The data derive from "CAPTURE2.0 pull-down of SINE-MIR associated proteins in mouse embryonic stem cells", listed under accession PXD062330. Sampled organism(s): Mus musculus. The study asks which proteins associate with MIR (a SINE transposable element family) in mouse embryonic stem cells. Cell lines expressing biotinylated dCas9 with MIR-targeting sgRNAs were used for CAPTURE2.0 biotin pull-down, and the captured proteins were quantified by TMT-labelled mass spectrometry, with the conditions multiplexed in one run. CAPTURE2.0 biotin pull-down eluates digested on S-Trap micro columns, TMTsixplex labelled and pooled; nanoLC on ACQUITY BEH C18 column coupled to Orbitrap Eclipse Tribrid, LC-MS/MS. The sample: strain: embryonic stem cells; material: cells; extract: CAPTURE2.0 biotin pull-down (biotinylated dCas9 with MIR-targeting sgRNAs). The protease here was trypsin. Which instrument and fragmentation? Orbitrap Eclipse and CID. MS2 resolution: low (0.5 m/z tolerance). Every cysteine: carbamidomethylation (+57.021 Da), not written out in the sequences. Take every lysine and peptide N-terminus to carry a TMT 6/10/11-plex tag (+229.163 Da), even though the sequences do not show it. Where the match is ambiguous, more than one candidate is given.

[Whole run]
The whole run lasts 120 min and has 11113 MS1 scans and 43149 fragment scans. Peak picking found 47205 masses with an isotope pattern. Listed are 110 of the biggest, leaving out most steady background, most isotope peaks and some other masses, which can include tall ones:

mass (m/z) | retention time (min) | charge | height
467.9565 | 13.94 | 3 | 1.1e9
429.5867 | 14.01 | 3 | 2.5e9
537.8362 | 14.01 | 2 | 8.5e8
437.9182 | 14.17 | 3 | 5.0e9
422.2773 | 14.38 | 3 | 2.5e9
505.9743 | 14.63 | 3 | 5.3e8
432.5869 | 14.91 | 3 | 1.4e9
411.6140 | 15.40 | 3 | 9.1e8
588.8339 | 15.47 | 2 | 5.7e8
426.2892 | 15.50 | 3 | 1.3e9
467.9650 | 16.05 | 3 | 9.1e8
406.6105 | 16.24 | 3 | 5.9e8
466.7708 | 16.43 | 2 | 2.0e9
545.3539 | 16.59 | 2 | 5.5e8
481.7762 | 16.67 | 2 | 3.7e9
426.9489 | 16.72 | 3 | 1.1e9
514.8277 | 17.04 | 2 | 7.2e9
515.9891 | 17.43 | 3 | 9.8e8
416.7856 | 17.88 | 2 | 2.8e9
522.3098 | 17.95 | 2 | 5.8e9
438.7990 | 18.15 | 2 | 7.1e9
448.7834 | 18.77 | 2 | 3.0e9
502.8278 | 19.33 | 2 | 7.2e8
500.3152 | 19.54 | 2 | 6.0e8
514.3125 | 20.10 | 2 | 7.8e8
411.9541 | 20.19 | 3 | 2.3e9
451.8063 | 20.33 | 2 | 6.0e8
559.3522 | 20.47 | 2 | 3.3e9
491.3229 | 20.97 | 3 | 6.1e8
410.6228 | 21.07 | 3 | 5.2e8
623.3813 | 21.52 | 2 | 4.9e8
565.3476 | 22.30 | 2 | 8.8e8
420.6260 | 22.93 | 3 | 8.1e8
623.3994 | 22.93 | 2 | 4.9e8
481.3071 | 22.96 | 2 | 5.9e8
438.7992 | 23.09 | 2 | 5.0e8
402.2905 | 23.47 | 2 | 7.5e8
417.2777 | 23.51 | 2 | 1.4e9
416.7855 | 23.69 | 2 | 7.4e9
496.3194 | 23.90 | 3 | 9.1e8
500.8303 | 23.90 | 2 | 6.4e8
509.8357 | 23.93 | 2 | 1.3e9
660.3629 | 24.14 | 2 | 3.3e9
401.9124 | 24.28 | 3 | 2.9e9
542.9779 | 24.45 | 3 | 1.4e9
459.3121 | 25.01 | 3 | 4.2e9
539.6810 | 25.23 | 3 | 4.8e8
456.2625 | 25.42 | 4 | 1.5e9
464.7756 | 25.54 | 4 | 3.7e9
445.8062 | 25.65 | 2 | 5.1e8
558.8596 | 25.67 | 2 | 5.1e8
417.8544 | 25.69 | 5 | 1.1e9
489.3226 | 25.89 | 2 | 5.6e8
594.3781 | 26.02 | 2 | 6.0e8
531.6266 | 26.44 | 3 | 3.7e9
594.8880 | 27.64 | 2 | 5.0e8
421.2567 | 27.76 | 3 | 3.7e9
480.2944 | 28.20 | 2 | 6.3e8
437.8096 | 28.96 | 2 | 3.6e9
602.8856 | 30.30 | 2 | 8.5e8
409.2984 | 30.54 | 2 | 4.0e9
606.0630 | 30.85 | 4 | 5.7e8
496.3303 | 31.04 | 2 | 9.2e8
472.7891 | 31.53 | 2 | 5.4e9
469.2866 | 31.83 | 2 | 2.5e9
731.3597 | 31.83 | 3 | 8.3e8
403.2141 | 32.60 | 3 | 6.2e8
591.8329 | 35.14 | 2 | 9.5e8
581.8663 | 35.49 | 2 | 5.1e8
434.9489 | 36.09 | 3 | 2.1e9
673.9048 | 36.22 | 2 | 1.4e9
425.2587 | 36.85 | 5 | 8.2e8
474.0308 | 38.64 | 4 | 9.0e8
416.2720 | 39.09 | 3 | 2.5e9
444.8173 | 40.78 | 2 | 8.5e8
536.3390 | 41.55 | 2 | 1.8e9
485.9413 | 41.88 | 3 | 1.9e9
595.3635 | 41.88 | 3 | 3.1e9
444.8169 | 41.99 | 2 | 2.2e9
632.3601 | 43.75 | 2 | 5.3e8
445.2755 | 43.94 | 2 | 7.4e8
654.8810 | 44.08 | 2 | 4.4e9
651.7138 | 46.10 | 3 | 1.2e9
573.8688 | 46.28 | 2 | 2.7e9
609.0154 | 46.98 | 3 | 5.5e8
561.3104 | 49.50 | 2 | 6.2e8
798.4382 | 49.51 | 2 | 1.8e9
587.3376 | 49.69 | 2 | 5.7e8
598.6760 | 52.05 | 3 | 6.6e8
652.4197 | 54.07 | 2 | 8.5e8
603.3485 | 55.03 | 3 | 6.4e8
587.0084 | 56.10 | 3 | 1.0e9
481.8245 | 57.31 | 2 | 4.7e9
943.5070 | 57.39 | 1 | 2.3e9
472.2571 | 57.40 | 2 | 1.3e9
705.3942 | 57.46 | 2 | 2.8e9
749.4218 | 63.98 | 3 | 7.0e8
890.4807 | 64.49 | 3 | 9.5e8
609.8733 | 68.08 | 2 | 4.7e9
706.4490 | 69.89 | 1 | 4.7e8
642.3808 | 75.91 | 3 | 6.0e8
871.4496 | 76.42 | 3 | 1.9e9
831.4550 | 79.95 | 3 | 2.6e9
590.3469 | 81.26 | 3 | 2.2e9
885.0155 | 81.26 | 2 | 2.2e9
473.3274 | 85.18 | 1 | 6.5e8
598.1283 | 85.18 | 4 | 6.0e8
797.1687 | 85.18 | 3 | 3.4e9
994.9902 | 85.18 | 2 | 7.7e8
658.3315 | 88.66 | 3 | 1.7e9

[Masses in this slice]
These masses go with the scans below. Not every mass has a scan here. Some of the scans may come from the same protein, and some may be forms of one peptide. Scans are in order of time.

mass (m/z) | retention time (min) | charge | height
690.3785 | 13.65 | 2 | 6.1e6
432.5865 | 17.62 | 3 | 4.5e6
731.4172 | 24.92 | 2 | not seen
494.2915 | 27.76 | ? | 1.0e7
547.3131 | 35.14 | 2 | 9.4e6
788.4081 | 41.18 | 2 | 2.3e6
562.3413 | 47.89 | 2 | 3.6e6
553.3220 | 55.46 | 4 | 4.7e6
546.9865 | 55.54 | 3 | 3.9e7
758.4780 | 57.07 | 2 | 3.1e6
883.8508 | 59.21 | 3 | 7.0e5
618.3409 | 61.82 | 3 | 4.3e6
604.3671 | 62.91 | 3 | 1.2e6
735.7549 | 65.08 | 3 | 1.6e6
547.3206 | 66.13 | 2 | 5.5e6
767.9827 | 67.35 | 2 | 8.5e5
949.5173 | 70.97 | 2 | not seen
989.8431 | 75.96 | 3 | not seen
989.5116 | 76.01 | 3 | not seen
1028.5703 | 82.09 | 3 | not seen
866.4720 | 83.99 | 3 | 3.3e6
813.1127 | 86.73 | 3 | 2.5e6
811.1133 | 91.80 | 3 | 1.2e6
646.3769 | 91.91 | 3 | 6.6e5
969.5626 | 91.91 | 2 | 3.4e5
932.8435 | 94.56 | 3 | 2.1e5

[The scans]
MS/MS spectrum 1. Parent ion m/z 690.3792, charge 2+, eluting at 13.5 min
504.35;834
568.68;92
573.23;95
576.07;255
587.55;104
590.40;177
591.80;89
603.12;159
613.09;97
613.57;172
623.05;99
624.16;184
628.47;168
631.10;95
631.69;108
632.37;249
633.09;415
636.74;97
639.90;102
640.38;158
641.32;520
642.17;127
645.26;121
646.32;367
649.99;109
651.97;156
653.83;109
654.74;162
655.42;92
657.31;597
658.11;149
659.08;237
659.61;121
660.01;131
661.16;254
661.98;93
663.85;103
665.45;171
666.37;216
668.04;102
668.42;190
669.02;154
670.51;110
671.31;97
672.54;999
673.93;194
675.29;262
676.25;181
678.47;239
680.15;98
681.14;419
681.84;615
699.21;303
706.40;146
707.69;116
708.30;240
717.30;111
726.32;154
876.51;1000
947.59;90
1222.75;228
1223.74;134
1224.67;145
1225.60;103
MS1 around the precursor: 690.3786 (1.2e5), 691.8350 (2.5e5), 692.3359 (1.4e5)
Annotated peaks: 504.35 -> y2+ | 706.40 -> y4+ | 876.51 -> b7+ | 657.31 -> b5-NH3+ | 681.84 -> p-H2O++
Proposed sequence: TAGQSSDQK
Match probability: 80%

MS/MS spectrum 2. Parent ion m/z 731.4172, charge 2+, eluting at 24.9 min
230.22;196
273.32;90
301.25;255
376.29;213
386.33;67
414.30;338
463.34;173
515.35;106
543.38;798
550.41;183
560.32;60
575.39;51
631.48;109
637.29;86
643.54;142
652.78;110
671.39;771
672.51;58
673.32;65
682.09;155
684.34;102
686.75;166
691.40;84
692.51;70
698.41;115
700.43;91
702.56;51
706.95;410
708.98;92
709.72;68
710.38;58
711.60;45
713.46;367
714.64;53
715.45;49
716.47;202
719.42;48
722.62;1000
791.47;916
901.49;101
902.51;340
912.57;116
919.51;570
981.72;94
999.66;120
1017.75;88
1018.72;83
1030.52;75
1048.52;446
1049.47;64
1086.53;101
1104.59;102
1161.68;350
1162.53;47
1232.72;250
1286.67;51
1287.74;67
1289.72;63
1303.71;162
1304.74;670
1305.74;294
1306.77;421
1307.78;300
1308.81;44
Annotated peaks: 376.29 -> y1+ | 463.34 -> y2+ | 550.41 -> y3+ | 637.29 -> y4+ | 791.47 -> y6+ | 919.51 -> y7+ | 1048.52 -> y8+ | 1161.68 -> y9+ | 301.25 -> b1+ | 414.30 -> b2+ | 543.38 -> b3+ | 671.39 -> b4+ | 912.57 -> b7+ | 999.66 -> b8+ | 1086.53 -> b9+ | 716.47 -> y5-H2O+ | 901.49 -> y7-H2O+ | 902.51 -> y7-NH3+ | 1030.52 -> y8-H2O+ | 710.38 -> b5-H2O+ | 273.32 -> a1+ | 386.33 -> a2+ | 515.35 -> a3+ | 700.43 -> a5+ | 722.62 -> p-H2O++ | 672.51 -> b4+ M+1 | 1049.47 -> y8+ M+1 | 1162.53 -> y9+ M+1
Proposed sequence: ALEQGPSSSK
Match probability: 99%

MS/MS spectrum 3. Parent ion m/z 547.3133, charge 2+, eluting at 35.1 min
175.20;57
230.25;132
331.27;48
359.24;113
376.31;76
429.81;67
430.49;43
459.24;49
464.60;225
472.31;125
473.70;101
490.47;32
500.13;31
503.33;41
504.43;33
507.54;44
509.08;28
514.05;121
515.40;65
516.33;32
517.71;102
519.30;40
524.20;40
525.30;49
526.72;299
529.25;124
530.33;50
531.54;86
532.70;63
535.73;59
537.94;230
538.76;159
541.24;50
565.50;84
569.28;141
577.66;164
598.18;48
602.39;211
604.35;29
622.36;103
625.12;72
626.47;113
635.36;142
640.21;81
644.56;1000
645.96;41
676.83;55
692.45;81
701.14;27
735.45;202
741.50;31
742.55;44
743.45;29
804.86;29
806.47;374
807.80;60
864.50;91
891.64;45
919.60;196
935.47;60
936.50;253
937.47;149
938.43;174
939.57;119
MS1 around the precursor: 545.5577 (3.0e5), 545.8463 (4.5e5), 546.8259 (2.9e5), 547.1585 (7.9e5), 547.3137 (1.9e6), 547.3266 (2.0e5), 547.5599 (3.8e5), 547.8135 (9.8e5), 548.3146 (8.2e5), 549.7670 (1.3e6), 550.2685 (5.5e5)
Annotated peaks: 175.20 -> y1+ | 459.24 -> y4+ | 230.25 -> y4++ | 622.36 -> y5+ | 735.45 -> y6+ | 359.24 -> b1+ | 472.31 -> b2+ | 635.36 -> b3+ | 692.45 -> b4+ | 806.47 -> b5+ | 919.60 -> b6+ | 604.35 -> y5-H2O+ | 331.27 -> a1+
Proposed sequence: ELYGNIR
Match probability: 98%

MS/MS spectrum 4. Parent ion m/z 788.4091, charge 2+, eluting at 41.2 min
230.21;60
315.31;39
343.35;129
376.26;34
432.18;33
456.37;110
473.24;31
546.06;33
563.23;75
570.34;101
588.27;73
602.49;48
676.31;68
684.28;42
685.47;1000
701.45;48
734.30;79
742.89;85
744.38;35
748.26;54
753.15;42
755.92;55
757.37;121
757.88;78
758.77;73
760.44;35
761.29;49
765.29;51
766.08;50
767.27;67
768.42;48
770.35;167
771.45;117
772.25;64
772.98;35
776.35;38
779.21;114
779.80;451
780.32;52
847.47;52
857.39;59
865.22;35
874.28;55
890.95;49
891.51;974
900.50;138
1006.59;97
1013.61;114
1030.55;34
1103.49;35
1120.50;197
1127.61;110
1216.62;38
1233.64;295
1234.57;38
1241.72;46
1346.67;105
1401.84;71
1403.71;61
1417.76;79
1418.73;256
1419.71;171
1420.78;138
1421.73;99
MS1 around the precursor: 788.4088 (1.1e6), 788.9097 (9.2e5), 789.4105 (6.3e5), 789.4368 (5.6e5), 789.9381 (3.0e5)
Annotated peaks: 563.23 -> y4+ | 676.31 -> y5+ | 891.51 -> y7+ | 1006.59 -> y8+ | 1120.50 -> y9+ | 1233.64 -> y10+ | 343.35 -> b1+ | 456.37 -> b2+ | 570.34 -> b3+ | 685.47 -> b4+ | 900.50 -> b6+ | 1013.61 -> b7+ | 1127.61 -> b8+ | 1241.72 -> b9+ | 1401.84 -> b10+ | 432.18 -> y3-NH3+ | 1103.49 -> y9-NH3+ | 1216.62 -> y10-NH3+ | 315.31 -> a1+ | 779.80 -> p-H2O++ | 1234.57 -> y10+ M+1
Proposed sequence: LLNDSQLNNCR
Match probability: 99%

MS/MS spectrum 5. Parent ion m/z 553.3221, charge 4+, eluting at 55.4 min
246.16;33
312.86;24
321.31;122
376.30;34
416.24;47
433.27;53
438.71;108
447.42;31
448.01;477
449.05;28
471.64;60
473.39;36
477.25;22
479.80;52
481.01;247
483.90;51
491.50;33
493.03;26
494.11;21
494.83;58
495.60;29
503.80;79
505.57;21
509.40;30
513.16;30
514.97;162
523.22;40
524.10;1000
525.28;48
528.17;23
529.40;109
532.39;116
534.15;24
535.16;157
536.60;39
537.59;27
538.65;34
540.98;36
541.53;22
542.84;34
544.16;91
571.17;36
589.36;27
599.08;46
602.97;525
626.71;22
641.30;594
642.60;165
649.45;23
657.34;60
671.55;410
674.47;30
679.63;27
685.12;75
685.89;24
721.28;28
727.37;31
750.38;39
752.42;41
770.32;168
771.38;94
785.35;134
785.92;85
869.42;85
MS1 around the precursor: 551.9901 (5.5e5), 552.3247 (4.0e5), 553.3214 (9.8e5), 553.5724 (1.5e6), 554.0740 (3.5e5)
Annotated peaks: 416.24 -> y3+ | 544.16 -> y4+ | 641.30 -> y5+ | 321.31 -> y5++ | 770.32 -> y6+ | 869.42 -> y7+ | 529.40 -> b5++ | 602.97 -> b6++ | 671.55 -> b7++ | 448.01 -> b7+++ | 481.01 -> b8+++ | 785.35 -> b9++ | 524.10 -> b9+++ | 771.38 -> y6+ M+1
Proposed sequence: KIEEVFHVEPQLQR
Match probability: 99%

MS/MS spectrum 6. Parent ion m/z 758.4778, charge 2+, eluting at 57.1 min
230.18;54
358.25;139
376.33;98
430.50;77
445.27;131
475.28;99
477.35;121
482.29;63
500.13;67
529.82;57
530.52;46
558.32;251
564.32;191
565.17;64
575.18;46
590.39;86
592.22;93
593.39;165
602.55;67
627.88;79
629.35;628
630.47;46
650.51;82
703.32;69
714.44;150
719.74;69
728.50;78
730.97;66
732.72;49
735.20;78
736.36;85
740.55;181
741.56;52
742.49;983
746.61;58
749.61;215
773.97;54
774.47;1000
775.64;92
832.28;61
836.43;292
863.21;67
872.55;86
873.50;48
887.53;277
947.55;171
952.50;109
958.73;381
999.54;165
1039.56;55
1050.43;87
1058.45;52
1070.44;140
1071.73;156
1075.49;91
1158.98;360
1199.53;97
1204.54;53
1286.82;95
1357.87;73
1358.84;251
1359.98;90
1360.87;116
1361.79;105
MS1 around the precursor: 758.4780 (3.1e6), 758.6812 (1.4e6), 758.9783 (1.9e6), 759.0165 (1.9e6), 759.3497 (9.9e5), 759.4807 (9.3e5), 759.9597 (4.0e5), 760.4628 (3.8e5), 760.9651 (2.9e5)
Annotated peaks: 376.33 -> y1+ | 477.35 -> y2+ | 564.32 -> y3+ | 774.47 -> y5+ | 887.53 -> y6+ | 958.73 -> y7+ | 1071.73 -> y8+ | 1158.98 -> y9+ | 358.25 -> b1+ | 445.27 -> b2+ | 558.32 -> b3+ | 629.35 -> b4+ | 742.49 -> b5+ | 952.50 -> b7+ | 1039.56 -> b8+ | 714.44 -> a5+ | 749.61 -> p-H2O++ | 565.17 -> y3+ M+1 | 630.47 -> b4+ M+1 | 775.64 -> y5+ M+1
Proposed sequence: QSLALPLSTK
Match probability: 99%

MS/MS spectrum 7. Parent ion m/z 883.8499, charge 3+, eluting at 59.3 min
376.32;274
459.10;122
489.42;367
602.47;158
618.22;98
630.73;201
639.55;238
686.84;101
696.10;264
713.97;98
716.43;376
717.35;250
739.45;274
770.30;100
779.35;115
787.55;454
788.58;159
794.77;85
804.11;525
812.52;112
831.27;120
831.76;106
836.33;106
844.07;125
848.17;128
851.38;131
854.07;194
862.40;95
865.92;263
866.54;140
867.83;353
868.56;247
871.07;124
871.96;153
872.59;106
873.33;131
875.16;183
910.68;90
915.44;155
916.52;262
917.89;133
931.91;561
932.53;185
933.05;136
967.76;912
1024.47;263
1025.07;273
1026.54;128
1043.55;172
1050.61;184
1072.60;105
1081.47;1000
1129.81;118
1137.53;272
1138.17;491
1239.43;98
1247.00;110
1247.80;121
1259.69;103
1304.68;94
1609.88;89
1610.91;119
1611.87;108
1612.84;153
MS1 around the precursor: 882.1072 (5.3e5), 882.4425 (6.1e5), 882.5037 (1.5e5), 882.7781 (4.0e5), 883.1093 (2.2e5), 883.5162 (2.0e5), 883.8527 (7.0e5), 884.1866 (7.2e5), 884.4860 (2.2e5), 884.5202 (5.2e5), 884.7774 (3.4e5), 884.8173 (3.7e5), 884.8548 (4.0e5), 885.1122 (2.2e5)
Annotated peaks: 376.32 -> y1+ | 489.42 -> y2+ | 602.47 -> y3+ | 716.43 -> y4+ | 1043.55 -> y7+ | 1259.69 -> y9+ | 916.52 -> b4+ | 459.10 -> b4++ | 639.55 -> b7++ | 696.10 -> b8++ | 739.45 -> b9++ | 804.11 -> b10++ | 967.76 -> b13++ | 1024.47 -> b14++ | 1081.47 -> b15++ | 1137.53 -> b16++ | 686.84 -> y10++ or b8-H2O++ | 787.55 -> y5+ or b3+ | 867.83 -> y13++ or b11++ | 931.91 -> y14++ or b12++
Proposed sequence: SKLEPYTLSEQQANLIK
Match probability: 99%

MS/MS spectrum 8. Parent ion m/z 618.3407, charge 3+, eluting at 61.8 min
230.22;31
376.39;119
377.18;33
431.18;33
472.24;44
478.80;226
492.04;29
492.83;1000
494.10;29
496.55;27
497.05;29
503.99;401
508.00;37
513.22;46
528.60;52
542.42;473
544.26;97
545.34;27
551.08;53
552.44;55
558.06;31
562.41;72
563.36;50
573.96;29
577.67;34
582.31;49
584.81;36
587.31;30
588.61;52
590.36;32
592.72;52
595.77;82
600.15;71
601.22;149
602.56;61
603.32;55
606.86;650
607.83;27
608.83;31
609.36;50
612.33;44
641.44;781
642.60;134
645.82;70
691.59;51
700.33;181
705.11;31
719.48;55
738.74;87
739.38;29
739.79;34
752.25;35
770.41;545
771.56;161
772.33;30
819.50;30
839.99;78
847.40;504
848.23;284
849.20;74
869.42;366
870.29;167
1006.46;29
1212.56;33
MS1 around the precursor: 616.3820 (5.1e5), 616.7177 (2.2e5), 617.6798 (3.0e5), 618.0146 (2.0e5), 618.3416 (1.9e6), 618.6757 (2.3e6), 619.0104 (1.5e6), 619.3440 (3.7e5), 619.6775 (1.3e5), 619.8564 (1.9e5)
Relative to scan 5, this peptide measures about 357.26 Da lighter. Recurring here: that scan's y4+, y5+, y6+ and y7+. Moved by the same mass, divided by the ion's charge: scan 5's b7++ to 492.83 (b6++ here), b9++ to 606.86 (b8++ here).
Annotated peaks: 544.26 -> y4+ | 641.44 -> y5+ | 770.41 -> y6+ | 869.42 -> y7+ | 1006.46 -> y8+ | 503.99 -> y8++ | 472.24 -> b2+ | 601.22 -> b3+ | 700.33 -> b4+ | 847.40 -> b5+ | 492.83 -> b6++ | 542.42 -> b7++ | 1212.56 -> b8+ | 606.86 -> b8++ | 719.48 -> b10++ | 839.99 -> b12++ | 545.34 -> y4+ M+1 | 642.60 -> y5+ M+1 | 771.56 -> y6+ M+1 | 848.23 -> b5+ M+1 | 870.29 -> y7+ M+1
Proposed sequence: IEEVFHVEPQLQR
Match probability: 99%

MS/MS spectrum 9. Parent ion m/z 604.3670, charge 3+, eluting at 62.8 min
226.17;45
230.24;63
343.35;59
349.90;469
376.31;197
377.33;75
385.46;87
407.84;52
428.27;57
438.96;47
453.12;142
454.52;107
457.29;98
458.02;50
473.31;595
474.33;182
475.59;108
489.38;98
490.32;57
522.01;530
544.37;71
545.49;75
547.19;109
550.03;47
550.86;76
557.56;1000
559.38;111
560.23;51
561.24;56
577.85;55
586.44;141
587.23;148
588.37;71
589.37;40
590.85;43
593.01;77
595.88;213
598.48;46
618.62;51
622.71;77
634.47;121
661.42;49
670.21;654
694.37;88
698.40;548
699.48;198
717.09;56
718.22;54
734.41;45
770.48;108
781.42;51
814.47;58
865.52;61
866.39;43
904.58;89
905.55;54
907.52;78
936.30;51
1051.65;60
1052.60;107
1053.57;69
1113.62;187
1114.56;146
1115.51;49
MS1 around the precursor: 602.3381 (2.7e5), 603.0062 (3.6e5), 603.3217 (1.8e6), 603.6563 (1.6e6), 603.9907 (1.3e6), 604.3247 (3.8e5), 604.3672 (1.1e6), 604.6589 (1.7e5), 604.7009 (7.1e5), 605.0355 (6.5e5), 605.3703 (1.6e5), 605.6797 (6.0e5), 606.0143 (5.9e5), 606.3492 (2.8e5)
Annotated peaks: 376.31 -> y1+ | 473.31 -> y2+ | 544.37 -> y3+ | 698.40 -> y5+ | 349.90 -> y5++ | 385.46 -> y6++ | 343.35 -> b1+ | 814.47 -> b5+ | 457.29 -> b6++ | 522.01 -> b7++ | 1113.62 -> b8+ | 557.56 -> b8++ | 634.47 -> b10++ | 670.21 -> b11++ | 474.33 -> y2+ M+1 | 699.48 -> y5+ M+1 | 1114.56 -> b8+ M+1
Proposed sequence: IFQPVVEAPGAPK
Match probability: 99%

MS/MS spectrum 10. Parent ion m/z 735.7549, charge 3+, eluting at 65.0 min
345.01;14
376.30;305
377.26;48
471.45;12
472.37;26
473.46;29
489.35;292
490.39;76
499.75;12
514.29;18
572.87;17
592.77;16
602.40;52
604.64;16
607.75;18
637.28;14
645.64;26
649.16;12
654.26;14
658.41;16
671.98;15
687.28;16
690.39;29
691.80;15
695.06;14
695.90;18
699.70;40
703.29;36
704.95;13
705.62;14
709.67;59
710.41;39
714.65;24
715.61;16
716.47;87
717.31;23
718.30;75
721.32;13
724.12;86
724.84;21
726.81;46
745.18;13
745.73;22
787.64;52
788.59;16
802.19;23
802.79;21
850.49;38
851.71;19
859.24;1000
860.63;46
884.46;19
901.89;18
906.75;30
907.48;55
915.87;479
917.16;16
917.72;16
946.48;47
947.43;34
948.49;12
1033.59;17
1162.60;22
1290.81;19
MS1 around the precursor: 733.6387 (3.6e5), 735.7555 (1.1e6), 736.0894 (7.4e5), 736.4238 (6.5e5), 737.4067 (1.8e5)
Compared with scan 7, the neutral mass is about 444.29 Da lighter. Recurring here: that scan's y1+, y2+, y3+ and y4+. Moved by the same mass, divided by the ion's charge: scan 7's b15++ to 859.24 (b13++ here), b16++ to 915.87 (b14++ here).
Annotated peaks: 376.30 -> y1+ | 489.35 -> y2+ | 602.40 -> y3+ | 716.47 -> y4+ | 787.64 -> y5+ | 946.48 -> b6+ | 1033.59 -> b7+ | 1162.60 -> b8+ | 859.24 -> b13++ | 915.87 -> b14++ | 377.26 -> y1+ M+1 | 490.39 -> y2+ M+1 | 717.31 -> y4+ M+1 | 788.59 -> y5+ M+1 | 947.43 -> b6+ M+1
Proposed sequence: LEPYTLSEQQANLIK
Match probability: 99%

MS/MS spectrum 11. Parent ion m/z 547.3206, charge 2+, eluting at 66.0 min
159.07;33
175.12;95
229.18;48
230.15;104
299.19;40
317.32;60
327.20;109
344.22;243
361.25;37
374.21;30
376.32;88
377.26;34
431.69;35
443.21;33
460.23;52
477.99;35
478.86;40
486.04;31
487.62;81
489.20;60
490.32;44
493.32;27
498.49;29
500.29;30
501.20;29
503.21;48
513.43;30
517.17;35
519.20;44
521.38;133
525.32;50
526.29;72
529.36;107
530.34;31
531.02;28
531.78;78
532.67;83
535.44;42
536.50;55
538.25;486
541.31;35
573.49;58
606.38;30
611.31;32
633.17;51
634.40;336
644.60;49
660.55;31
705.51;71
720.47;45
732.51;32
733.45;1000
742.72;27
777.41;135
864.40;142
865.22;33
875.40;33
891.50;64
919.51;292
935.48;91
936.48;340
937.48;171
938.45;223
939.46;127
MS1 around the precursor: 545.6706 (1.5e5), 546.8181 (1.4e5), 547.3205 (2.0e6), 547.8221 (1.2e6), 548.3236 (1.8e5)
Annotated peaks: 175.12 -> y1+ | 361.25 -> y2+ | 460.23 -> y3+ | 573.49 -> y4+ | 720.47 -> y5+ | 777.41 -> y6+ | 317.32 -> b1+ | 374.21 -> b2+ | 521.38 -> b3+ | 634.40 -> b4+ | 733.45 -> b5+ | 919.51 -> b6+ | 344.22 -> y2-NH3+ | 443.21 -> y3-NH3+ | 503.21 -> b3-H2O+ | 493.32 -> a3+ | 606.38 -> a4+ | 891.50 -> a6+ | 538.25 -> p-H2O++ | 159.07 -> immonium W
Proposed sequence: SGFLVWR
Match probability: 99%

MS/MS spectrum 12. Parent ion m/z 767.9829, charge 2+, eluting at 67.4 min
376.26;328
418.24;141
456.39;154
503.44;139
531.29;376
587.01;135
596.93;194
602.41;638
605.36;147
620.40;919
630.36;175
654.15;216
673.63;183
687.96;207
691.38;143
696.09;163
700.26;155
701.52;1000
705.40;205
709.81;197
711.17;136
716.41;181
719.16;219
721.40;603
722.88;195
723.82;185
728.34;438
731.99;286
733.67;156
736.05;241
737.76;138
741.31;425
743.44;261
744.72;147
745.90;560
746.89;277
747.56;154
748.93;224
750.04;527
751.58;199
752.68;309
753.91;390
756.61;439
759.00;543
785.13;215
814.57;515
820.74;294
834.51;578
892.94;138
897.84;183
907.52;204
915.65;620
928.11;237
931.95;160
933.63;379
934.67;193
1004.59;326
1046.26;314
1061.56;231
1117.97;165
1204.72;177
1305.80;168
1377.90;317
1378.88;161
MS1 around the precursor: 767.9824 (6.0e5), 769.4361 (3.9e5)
Annotated peaks: 376.26 -> y1+ | 620.40 -> y3+ | 721.40 -> y4+ | 834.51 -> y5+ | 933.63 -> y6+ | 1004.59 -> y7+ | 1204.72 -> y9+ | 418.24 -> b2+ | 531.29 -> b3+ | 602.41 -> b4+ | 701.52 -> b5+ | 814.57 -> b6+ | 915.65 -> b7+ | 503.44 -> a3+ | 759.00 -> p-H2O++ | 934.67 -> y6+ M+1
Proposed sequence: TSIAVITPFK
Match probability: 99%

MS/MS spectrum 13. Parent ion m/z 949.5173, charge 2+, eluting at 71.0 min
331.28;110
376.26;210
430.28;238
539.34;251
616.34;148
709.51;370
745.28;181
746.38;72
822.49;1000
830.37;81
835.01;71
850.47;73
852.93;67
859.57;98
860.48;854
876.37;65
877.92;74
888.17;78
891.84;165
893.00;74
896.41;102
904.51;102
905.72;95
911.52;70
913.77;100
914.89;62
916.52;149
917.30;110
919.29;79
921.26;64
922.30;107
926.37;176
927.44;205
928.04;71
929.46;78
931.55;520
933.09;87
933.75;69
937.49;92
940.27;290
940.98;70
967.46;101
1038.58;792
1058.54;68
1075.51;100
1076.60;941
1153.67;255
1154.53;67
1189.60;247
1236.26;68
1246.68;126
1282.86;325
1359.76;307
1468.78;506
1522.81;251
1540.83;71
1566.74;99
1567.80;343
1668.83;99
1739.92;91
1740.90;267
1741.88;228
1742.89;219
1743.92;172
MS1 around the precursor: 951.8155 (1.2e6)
Annotated peaks: 376.26 -> y1+ | 539.34 -> y2+ | 709.51 -> y4+ | 822.49 -> y5+ | 937.49 -> y6+ | 1038.58 -> y7+ | 1153.67 -> y8+ | 1282.86 -> y9+ | 1468.78 -> y10+ | 1567.80 -> y11+ | 331.28 -> b1+ | 430.28 -> b2+ | 616.34 -> b3+ | 745.28 -> b4+ | 860.48 -> b5+ | 1076.60 -> b7+ | 1189.60 -> b8+ | 1246.68 -> b9+ | 1359.76 -> b10+ | 1522.81 -> b11+ | 1058.54 -> b7-H2O+ | 746.38 -> b4+ M+1 | 1154.53 -> y8+ M+1
Proposed sequence: TVWEDTDLGLYK
Match probability: 99%

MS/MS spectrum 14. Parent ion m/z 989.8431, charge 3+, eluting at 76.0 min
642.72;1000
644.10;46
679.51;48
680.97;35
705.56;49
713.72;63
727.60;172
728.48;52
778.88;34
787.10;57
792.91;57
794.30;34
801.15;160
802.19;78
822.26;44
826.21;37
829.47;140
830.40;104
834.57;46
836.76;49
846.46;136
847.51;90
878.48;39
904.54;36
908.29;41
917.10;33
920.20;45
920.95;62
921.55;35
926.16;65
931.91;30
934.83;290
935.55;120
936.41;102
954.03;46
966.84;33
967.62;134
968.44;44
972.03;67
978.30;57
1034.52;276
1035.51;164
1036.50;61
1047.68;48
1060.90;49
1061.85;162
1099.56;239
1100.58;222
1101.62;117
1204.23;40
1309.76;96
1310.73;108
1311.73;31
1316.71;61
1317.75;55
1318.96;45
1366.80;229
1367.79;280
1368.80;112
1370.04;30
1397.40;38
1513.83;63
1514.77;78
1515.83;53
Annotated peaks: 846.46 -> y7+ | 1099.56 -> y10+ | 1309.76 -> y12+ | 1366.80 -> y13+ | 1513.83 -> y14+ | 826.21 -> y15++ | 935.55 -> b6+ | 1034.52 -> b7+ | 1316.71 -> b10+ | 727.60 -> b11++ | 801.15 -> b12++ | 934.83 -> b15++ | 829.47 -> b13++ or y7-NH3+ | 847.51 -> y7+ M+1 | 1035.51 -> b7+ M+1 | 1317.75 -> b10+ M+1
Proposed sequence: TTECTIVPANHFGPIPGVPVGTMWR picked at isotope +1
Match probability: 70%
Other candidates: TTECTIVPAN[+0.9840]HFGPIPGVPVGTMWR, probability 10%
The extra dalton could be deamidation or an isotope peak.

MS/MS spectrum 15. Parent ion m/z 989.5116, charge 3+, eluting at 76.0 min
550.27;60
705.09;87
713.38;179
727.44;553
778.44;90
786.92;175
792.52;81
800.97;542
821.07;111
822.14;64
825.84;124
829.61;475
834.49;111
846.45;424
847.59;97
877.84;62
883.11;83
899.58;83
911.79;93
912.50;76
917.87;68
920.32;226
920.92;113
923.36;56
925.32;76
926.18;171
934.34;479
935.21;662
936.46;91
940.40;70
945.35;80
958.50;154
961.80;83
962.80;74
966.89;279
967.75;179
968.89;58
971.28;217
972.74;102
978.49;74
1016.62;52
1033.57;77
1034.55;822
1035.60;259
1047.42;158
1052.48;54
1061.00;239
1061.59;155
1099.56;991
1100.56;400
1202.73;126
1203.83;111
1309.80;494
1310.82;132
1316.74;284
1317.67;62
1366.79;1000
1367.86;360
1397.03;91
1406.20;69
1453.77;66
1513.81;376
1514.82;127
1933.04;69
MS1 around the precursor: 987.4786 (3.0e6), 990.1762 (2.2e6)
Annotated peaks: 846.45 -> y7+ | 1099.56 -> y10+ | 550.27 -> y10++ | 1309.80 -> y12+ | 1366.79 -> y13+ | 1513.81 -> y14+ | 825.84 -> y15++ | 883.11 -> y16++ | 1933.04 -> y18+ | 966.89 -> y18++ | 1034.55 -> b7+ | 1202.73 -> b9+ | 1316.74 -> b10+ | 1453.77 -> b11+ | 727.44 -> b11++ | 800.97 -> b12++ | 829.61 -> b13++ | 877.84 -> b14++ | 934.34 -> b15++ | 1061.00 -> b18++ | 1397.03 -> b24++ | 847.59 -> y7+ M+1 | 1035.60 -> b7+ M+1 | 1100.56 -> y10+ M+1 | 1310.82 -> y12+ M+1 | 1317.67 -> b10+ M+1 | 1367.86 -> y13+ M+1 | 1514.82 -> y14+ M+1
Proposed sequence: TTECTIVPANHFGPIPGVPVGTMWR
Match probability: 99%

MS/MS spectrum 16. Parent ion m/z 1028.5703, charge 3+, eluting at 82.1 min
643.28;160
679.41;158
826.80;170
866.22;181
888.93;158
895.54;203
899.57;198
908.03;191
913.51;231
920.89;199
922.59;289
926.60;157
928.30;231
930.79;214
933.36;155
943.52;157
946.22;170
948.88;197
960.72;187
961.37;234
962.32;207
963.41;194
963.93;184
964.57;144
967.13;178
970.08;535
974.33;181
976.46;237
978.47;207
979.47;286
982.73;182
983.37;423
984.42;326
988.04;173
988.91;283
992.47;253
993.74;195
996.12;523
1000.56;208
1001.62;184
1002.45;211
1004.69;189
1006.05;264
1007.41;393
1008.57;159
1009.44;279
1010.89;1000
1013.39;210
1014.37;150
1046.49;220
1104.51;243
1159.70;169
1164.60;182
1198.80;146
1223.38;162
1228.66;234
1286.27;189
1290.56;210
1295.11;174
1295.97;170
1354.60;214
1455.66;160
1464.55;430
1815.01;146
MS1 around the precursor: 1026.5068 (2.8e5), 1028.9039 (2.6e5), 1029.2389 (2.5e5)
Annotated peaks: 976.46 -> y4+ | 960.72 -> y13++ | 1164.60 -> b8+ | 1290.56 -> b19++ | 1354.60 -> b20++ or y20-H2O++
Proposed sequence: QLGLTMQYPEGYLEALANKEK
Match probability: 90%

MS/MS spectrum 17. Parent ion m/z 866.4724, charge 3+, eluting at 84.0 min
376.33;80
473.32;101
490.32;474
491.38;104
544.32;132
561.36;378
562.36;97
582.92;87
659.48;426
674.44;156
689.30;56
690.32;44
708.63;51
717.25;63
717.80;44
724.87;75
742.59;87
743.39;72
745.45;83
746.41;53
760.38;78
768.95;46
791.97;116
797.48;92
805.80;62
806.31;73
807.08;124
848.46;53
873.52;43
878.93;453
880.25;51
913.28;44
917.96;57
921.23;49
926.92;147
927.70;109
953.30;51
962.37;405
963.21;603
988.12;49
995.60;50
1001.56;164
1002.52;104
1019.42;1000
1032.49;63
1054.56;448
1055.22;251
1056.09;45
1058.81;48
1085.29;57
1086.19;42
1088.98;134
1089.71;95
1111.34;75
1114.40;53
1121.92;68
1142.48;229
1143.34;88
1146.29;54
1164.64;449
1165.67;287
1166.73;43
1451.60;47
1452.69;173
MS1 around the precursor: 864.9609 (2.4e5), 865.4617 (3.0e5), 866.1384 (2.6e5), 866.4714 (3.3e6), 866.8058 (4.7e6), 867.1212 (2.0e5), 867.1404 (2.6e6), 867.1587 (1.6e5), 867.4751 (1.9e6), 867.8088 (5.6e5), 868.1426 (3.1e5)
Annotated peaks: 376.33 -> y1+ | 490.32 -> y2+ | 561.36 -> y3+ | 674.44 -> y4+ | 745.45 -> y5+ | 742.59 -> b5+ | 873.52 -> b6+ | 1001.56 -> b7+ | 1164.64 -> b8+ | 582.92 -> b8++ | 926.92 -> b14++ | 962.37 -> b15++ | 1019.42 -> b16++ | 1054.56 -> b17++ | 473.32 -> y2-NH3+ | 544.32 -> y3-NH3+ | 917.96 -> b14-H2O++ | 491.38 -> y2+ M+1 | 562.36 -> y3+ M+1 | 1002.52 -> b7+ M+1 | 1165.67 -> b8+ M+1
Proposed sequence: QLGLTMQYPEGYLEALANK
Match probability: 99%

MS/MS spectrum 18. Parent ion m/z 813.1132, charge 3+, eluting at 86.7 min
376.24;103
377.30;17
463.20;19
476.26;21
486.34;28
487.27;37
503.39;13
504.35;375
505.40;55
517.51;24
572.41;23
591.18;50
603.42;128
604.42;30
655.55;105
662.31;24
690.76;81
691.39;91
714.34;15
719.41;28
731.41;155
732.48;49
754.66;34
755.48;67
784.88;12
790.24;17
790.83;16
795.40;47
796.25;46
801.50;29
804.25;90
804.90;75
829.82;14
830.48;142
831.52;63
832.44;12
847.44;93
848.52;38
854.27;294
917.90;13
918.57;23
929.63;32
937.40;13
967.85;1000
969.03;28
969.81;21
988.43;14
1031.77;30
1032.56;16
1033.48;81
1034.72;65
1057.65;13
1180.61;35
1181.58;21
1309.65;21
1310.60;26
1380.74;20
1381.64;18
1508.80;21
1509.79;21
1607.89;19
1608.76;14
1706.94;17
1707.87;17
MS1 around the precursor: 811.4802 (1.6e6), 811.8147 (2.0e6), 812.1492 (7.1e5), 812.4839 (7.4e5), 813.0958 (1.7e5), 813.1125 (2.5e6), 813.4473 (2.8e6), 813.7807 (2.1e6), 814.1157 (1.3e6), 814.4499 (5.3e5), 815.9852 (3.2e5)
Annotated peaks: 376.24 -> y1+ | 504.35 -> y2+ | 603.42 -> y3+ | 731.41 -> y4+ | 830.48 -> y5+ | 929.63 -> y6+ | 1057.65 -> y7+ | 572.41 -> b3+ | 719.41 -> b4+ | 847.44 -> b6+ | 1033.48 -> b7+ | 1180.61 -> b8+ | 1309.65 -> b9+ | 655.55 -> b9++ | 1380.74 -> b10+ | 690.76 -> b10++ | 1508.80 -> b11+ | 804.25 -> b12++ | 1706.94 -> b13+ | 854.27 -> b13++ | 967.85 -> b15++ | 1031.77 -> b16++ | 486.34 -> y2-H2O+ | 487.27 -> y2-NH3+ | 795.40 -> b12-H2O++ | 377.30 -> y1+ M+1 | 505.40 -> y2+ M+1 | 604.42 -> y3+ M+1 | 732.48 -> y4+ M+1 | 848.52 -> b6+ M+1 | 1181.58 -> b8+ M+1 | 1381.64 -> b10+ M+1 | 1509.79 -> b11+ M+1 | 1707.87 -> b13+ M+1
Proposed sequence: DNIFGAWFEAQVVQVQK
Match probability: 99%

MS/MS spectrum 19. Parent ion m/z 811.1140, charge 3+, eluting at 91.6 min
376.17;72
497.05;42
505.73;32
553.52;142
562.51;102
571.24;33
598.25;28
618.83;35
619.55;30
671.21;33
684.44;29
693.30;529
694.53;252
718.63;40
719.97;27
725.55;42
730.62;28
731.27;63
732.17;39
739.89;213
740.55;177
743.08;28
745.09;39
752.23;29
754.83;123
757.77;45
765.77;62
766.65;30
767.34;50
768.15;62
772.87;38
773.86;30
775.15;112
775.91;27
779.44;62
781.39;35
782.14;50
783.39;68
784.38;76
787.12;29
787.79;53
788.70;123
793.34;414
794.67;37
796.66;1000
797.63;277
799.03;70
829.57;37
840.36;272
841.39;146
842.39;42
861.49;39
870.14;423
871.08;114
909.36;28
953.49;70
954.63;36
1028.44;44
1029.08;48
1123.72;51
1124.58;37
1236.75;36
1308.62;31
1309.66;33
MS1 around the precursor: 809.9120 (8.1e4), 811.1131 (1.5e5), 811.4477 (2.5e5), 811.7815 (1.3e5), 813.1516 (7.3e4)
Annotated peaks: 376.17 -> y4+ | 693.30 -> y7+ | 840.36 -> y8+ | 953.49 -> y9+ | 598.25 -> y11++ | 1308.62 -> y12+ | 571.24 -> b3+ | 781.39 -> b5+ | 1123.72 -> b8+ | 562.51 -> b8++ | 1236.75 -> b9+ | 739.89 -> b11++ | 796.66 -> b12++ | 870.14 -> b13++ | 841.39 -> y8+ M+1 | 954.63 -> y9+ M+1 | 1124.58 -> b8+ M+1
Proposed sequence: VNQPLQTILNQLFPGYGSGR
Match probability: 90%

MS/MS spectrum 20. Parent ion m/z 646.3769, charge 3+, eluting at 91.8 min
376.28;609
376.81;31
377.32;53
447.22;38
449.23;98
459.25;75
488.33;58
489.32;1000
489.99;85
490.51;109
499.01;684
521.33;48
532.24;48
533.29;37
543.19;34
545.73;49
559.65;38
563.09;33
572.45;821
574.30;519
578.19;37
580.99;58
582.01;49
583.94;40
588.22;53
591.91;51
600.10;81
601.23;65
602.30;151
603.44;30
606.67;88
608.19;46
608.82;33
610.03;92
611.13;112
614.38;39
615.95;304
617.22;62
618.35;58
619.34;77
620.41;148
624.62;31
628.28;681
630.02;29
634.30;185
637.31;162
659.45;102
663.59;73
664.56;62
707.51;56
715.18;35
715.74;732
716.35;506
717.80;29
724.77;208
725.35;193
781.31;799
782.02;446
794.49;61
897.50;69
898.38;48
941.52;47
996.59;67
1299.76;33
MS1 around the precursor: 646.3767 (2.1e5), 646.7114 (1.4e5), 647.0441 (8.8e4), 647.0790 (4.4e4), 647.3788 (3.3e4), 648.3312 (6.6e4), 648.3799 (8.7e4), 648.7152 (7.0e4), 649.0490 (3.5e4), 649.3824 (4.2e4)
Annotated peaks: 376.28 -> y1+ | 489.32 -> y2+ | 620.41 -> y3+ | 707.51 -> y4+ | 794.49 -> y5+ | 941.52 -> y6+ | 459.25 -> b3+ | 897.50 -> b7+ | 449.23 -> b7++ | 996.59 -> b8+ | 499.01 -> b8++ | 572.45 -> b9++ | 615.95 -> b10++ | 659.45 -> b11++ | 724.77 -> b12++ | 781.31 -> b13++ | 602.30 -> y3-H2O+ | 489.99 -> b8-H2O++ | 715.74 -> b12-H2O++ | 898.38 -> b7+ M+1
Proposed sequence: SAAPLLDVFSSMLK
Match probability: 99%

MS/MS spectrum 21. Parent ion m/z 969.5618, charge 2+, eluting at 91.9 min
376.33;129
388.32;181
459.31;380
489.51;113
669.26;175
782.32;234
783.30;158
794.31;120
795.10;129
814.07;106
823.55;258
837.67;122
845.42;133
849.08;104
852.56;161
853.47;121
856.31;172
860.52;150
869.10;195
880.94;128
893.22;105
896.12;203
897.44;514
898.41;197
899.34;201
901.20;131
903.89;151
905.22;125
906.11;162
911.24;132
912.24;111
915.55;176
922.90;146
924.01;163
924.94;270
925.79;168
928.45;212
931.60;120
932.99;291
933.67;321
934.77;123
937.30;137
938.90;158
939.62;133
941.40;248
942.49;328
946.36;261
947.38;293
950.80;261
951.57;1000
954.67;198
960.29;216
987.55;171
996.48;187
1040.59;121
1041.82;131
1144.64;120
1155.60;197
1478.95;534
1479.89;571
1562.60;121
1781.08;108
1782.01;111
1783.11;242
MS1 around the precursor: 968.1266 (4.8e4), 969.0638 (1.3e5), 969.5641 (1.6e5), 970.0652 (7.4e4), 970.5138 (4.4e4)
Annotated peaks: 376.33 -> y1+ | 489.51 -> y2+ | 794.31 -> y5+ | 941.40 -> y6+ | 1040.59 -> y7+ | 1155.60 -> y8+ | 1478.95 -> y11+ | 388.32 -> b2+ | 459.31 -> b3+ | 669.26 -> b5+ | 782.32 -> b6+ | 897.44 -> b7+ | 996.48 -> b8+ | 960.29 -> p-H2O++ | 898.41 -> b7+ M+1 | 1479.89 -> y11+ M+1
Proposed sequence: SAAPLLDVFSSMLK picked at isotope +1
Match probability: 99%

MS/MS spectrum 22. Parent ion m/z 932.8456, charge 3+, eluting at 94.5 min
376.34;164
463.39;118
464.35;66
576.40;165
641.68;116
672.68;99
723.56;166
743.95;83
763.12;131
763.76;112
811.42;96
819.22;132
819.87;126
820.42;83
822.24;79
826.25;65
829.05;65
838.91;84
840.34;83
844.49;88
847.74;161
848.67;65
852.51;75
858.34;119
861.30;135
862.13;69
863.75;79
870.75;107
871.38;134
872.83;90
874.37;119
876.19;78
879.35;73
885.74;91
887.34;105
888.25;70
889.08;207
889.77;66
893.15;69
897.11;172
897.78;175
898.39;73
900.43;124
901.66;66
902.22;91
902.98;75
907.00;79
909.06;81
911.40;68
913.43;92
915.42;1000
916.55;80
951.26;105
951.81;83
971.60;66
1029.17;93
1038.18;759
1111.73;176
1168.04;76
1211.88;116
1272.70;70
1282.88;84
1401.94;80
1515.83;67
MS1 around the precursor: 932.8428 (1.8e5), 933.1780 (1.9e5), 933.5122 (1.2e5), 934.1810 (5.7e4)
Annotated peaks: 376.34 -> y1+ | 463.39 -> y2+ | 576.40 -> y3+ | 723.56 -> y4+ | 641.68 -> y9++ | 763.12 -> y11++ | 819.87 -> y12++ | 913.43 -> y14++ | 971.60 -> b6+ | 1272.70 -> b9+ | 1515.83 -> b11+
Proposed sequence: LWDDVLTSLQDGPYQIFLSK
Match probability: 90%

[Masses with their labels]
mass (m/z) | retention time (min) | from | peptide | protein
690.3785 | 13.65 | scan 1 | TAGQSSDQK (uncertain) | Uhrf1, if the peptide is right
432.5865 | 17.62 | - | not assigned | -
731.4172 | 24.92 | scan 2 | ALEQGPSSSK | Uhrf1
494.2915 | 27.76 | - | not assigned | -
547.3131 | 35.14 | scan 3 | ELYGNIR | Uhrf1
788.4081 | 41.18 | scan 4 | LLNDSQLNNCR | Uhrf1
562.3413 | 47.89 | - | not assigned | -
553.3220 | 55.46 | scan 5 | KIEEVFHVEPQLQR | Uhrf1
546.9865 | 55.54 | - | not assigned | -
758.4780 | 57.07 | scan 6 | QSLALPLSTK | Uhrf1
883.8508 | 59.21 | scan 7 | SKLEPYTLSEQQANLIK | Uhrf1
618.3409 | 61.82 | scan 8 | IEEVFHVEPQLQR | Uhrf1
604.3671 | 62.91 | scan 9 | IFQPVVEAPGAPK | Dido1
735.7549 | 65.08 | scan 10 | LEPYTLSEQQANLIK | Uhrf1
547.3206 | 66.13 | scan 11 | SGFLVWR | Uhrf1
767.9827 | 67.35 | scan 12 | TSIAVITPFK | Nusap1
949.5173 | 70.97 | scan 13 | TVWEDTDLGLYK | Uhrf1
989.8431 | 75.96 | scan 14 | TTECTIVPANHFGPIPGVPVGTMWR picked at isotope +1 (uncertain) | Uhrf1, if the peptide is right
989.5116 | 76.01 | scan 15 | TTECTIVPANHFGPIPGVPVGTMWR | Uhrf1
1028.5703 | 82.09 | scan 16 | QLGLTMQYPEGYLEALANKEK | Uhrf1
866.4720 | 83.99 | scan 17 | QLGLTMQYPEGYLEALANK | Uhrf1
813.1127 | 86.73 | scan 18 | DNIFGAWFEAQVVQVQK | Uhrf1
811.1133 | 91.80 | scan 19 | VNQPLQTILNQLFPGYGSGR | Uhrf1
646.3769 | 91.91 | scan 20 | SAAPLLDVFSSMLK | Dido1
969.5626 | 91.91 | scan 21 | SAAPLLDVFSSMLK picked at isotope +1 | Dido1
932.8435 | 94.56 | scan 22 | LWDDVLTSLQDGPYQIFLSK | Uhrf1

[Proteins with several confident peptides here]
- Scans 2, 3, 4, 5, 6, 7, 8, 10, 11, 13, 15, 16, 17, 18, 19 and 22: 16 peptides of E3 ubiquitin-protein ligase UHRF1 (Uhrf1, Q8VDF2). These scans cover residues 31-44, 75-84, 121-132, 141-157, 250-267, 412-436, 575-581, 604-624, 632-641, 663-679, 687-706 and 763-782 of its 782 residues. Scans 1 and 14 may belong here too.
- Scans 9, 20 and 21: 2 peptides of Death-inducer obliterator 1 (Dido1, Q8C9B9). These scans cover residues 381-393 and 822-835 of its 2256 residues.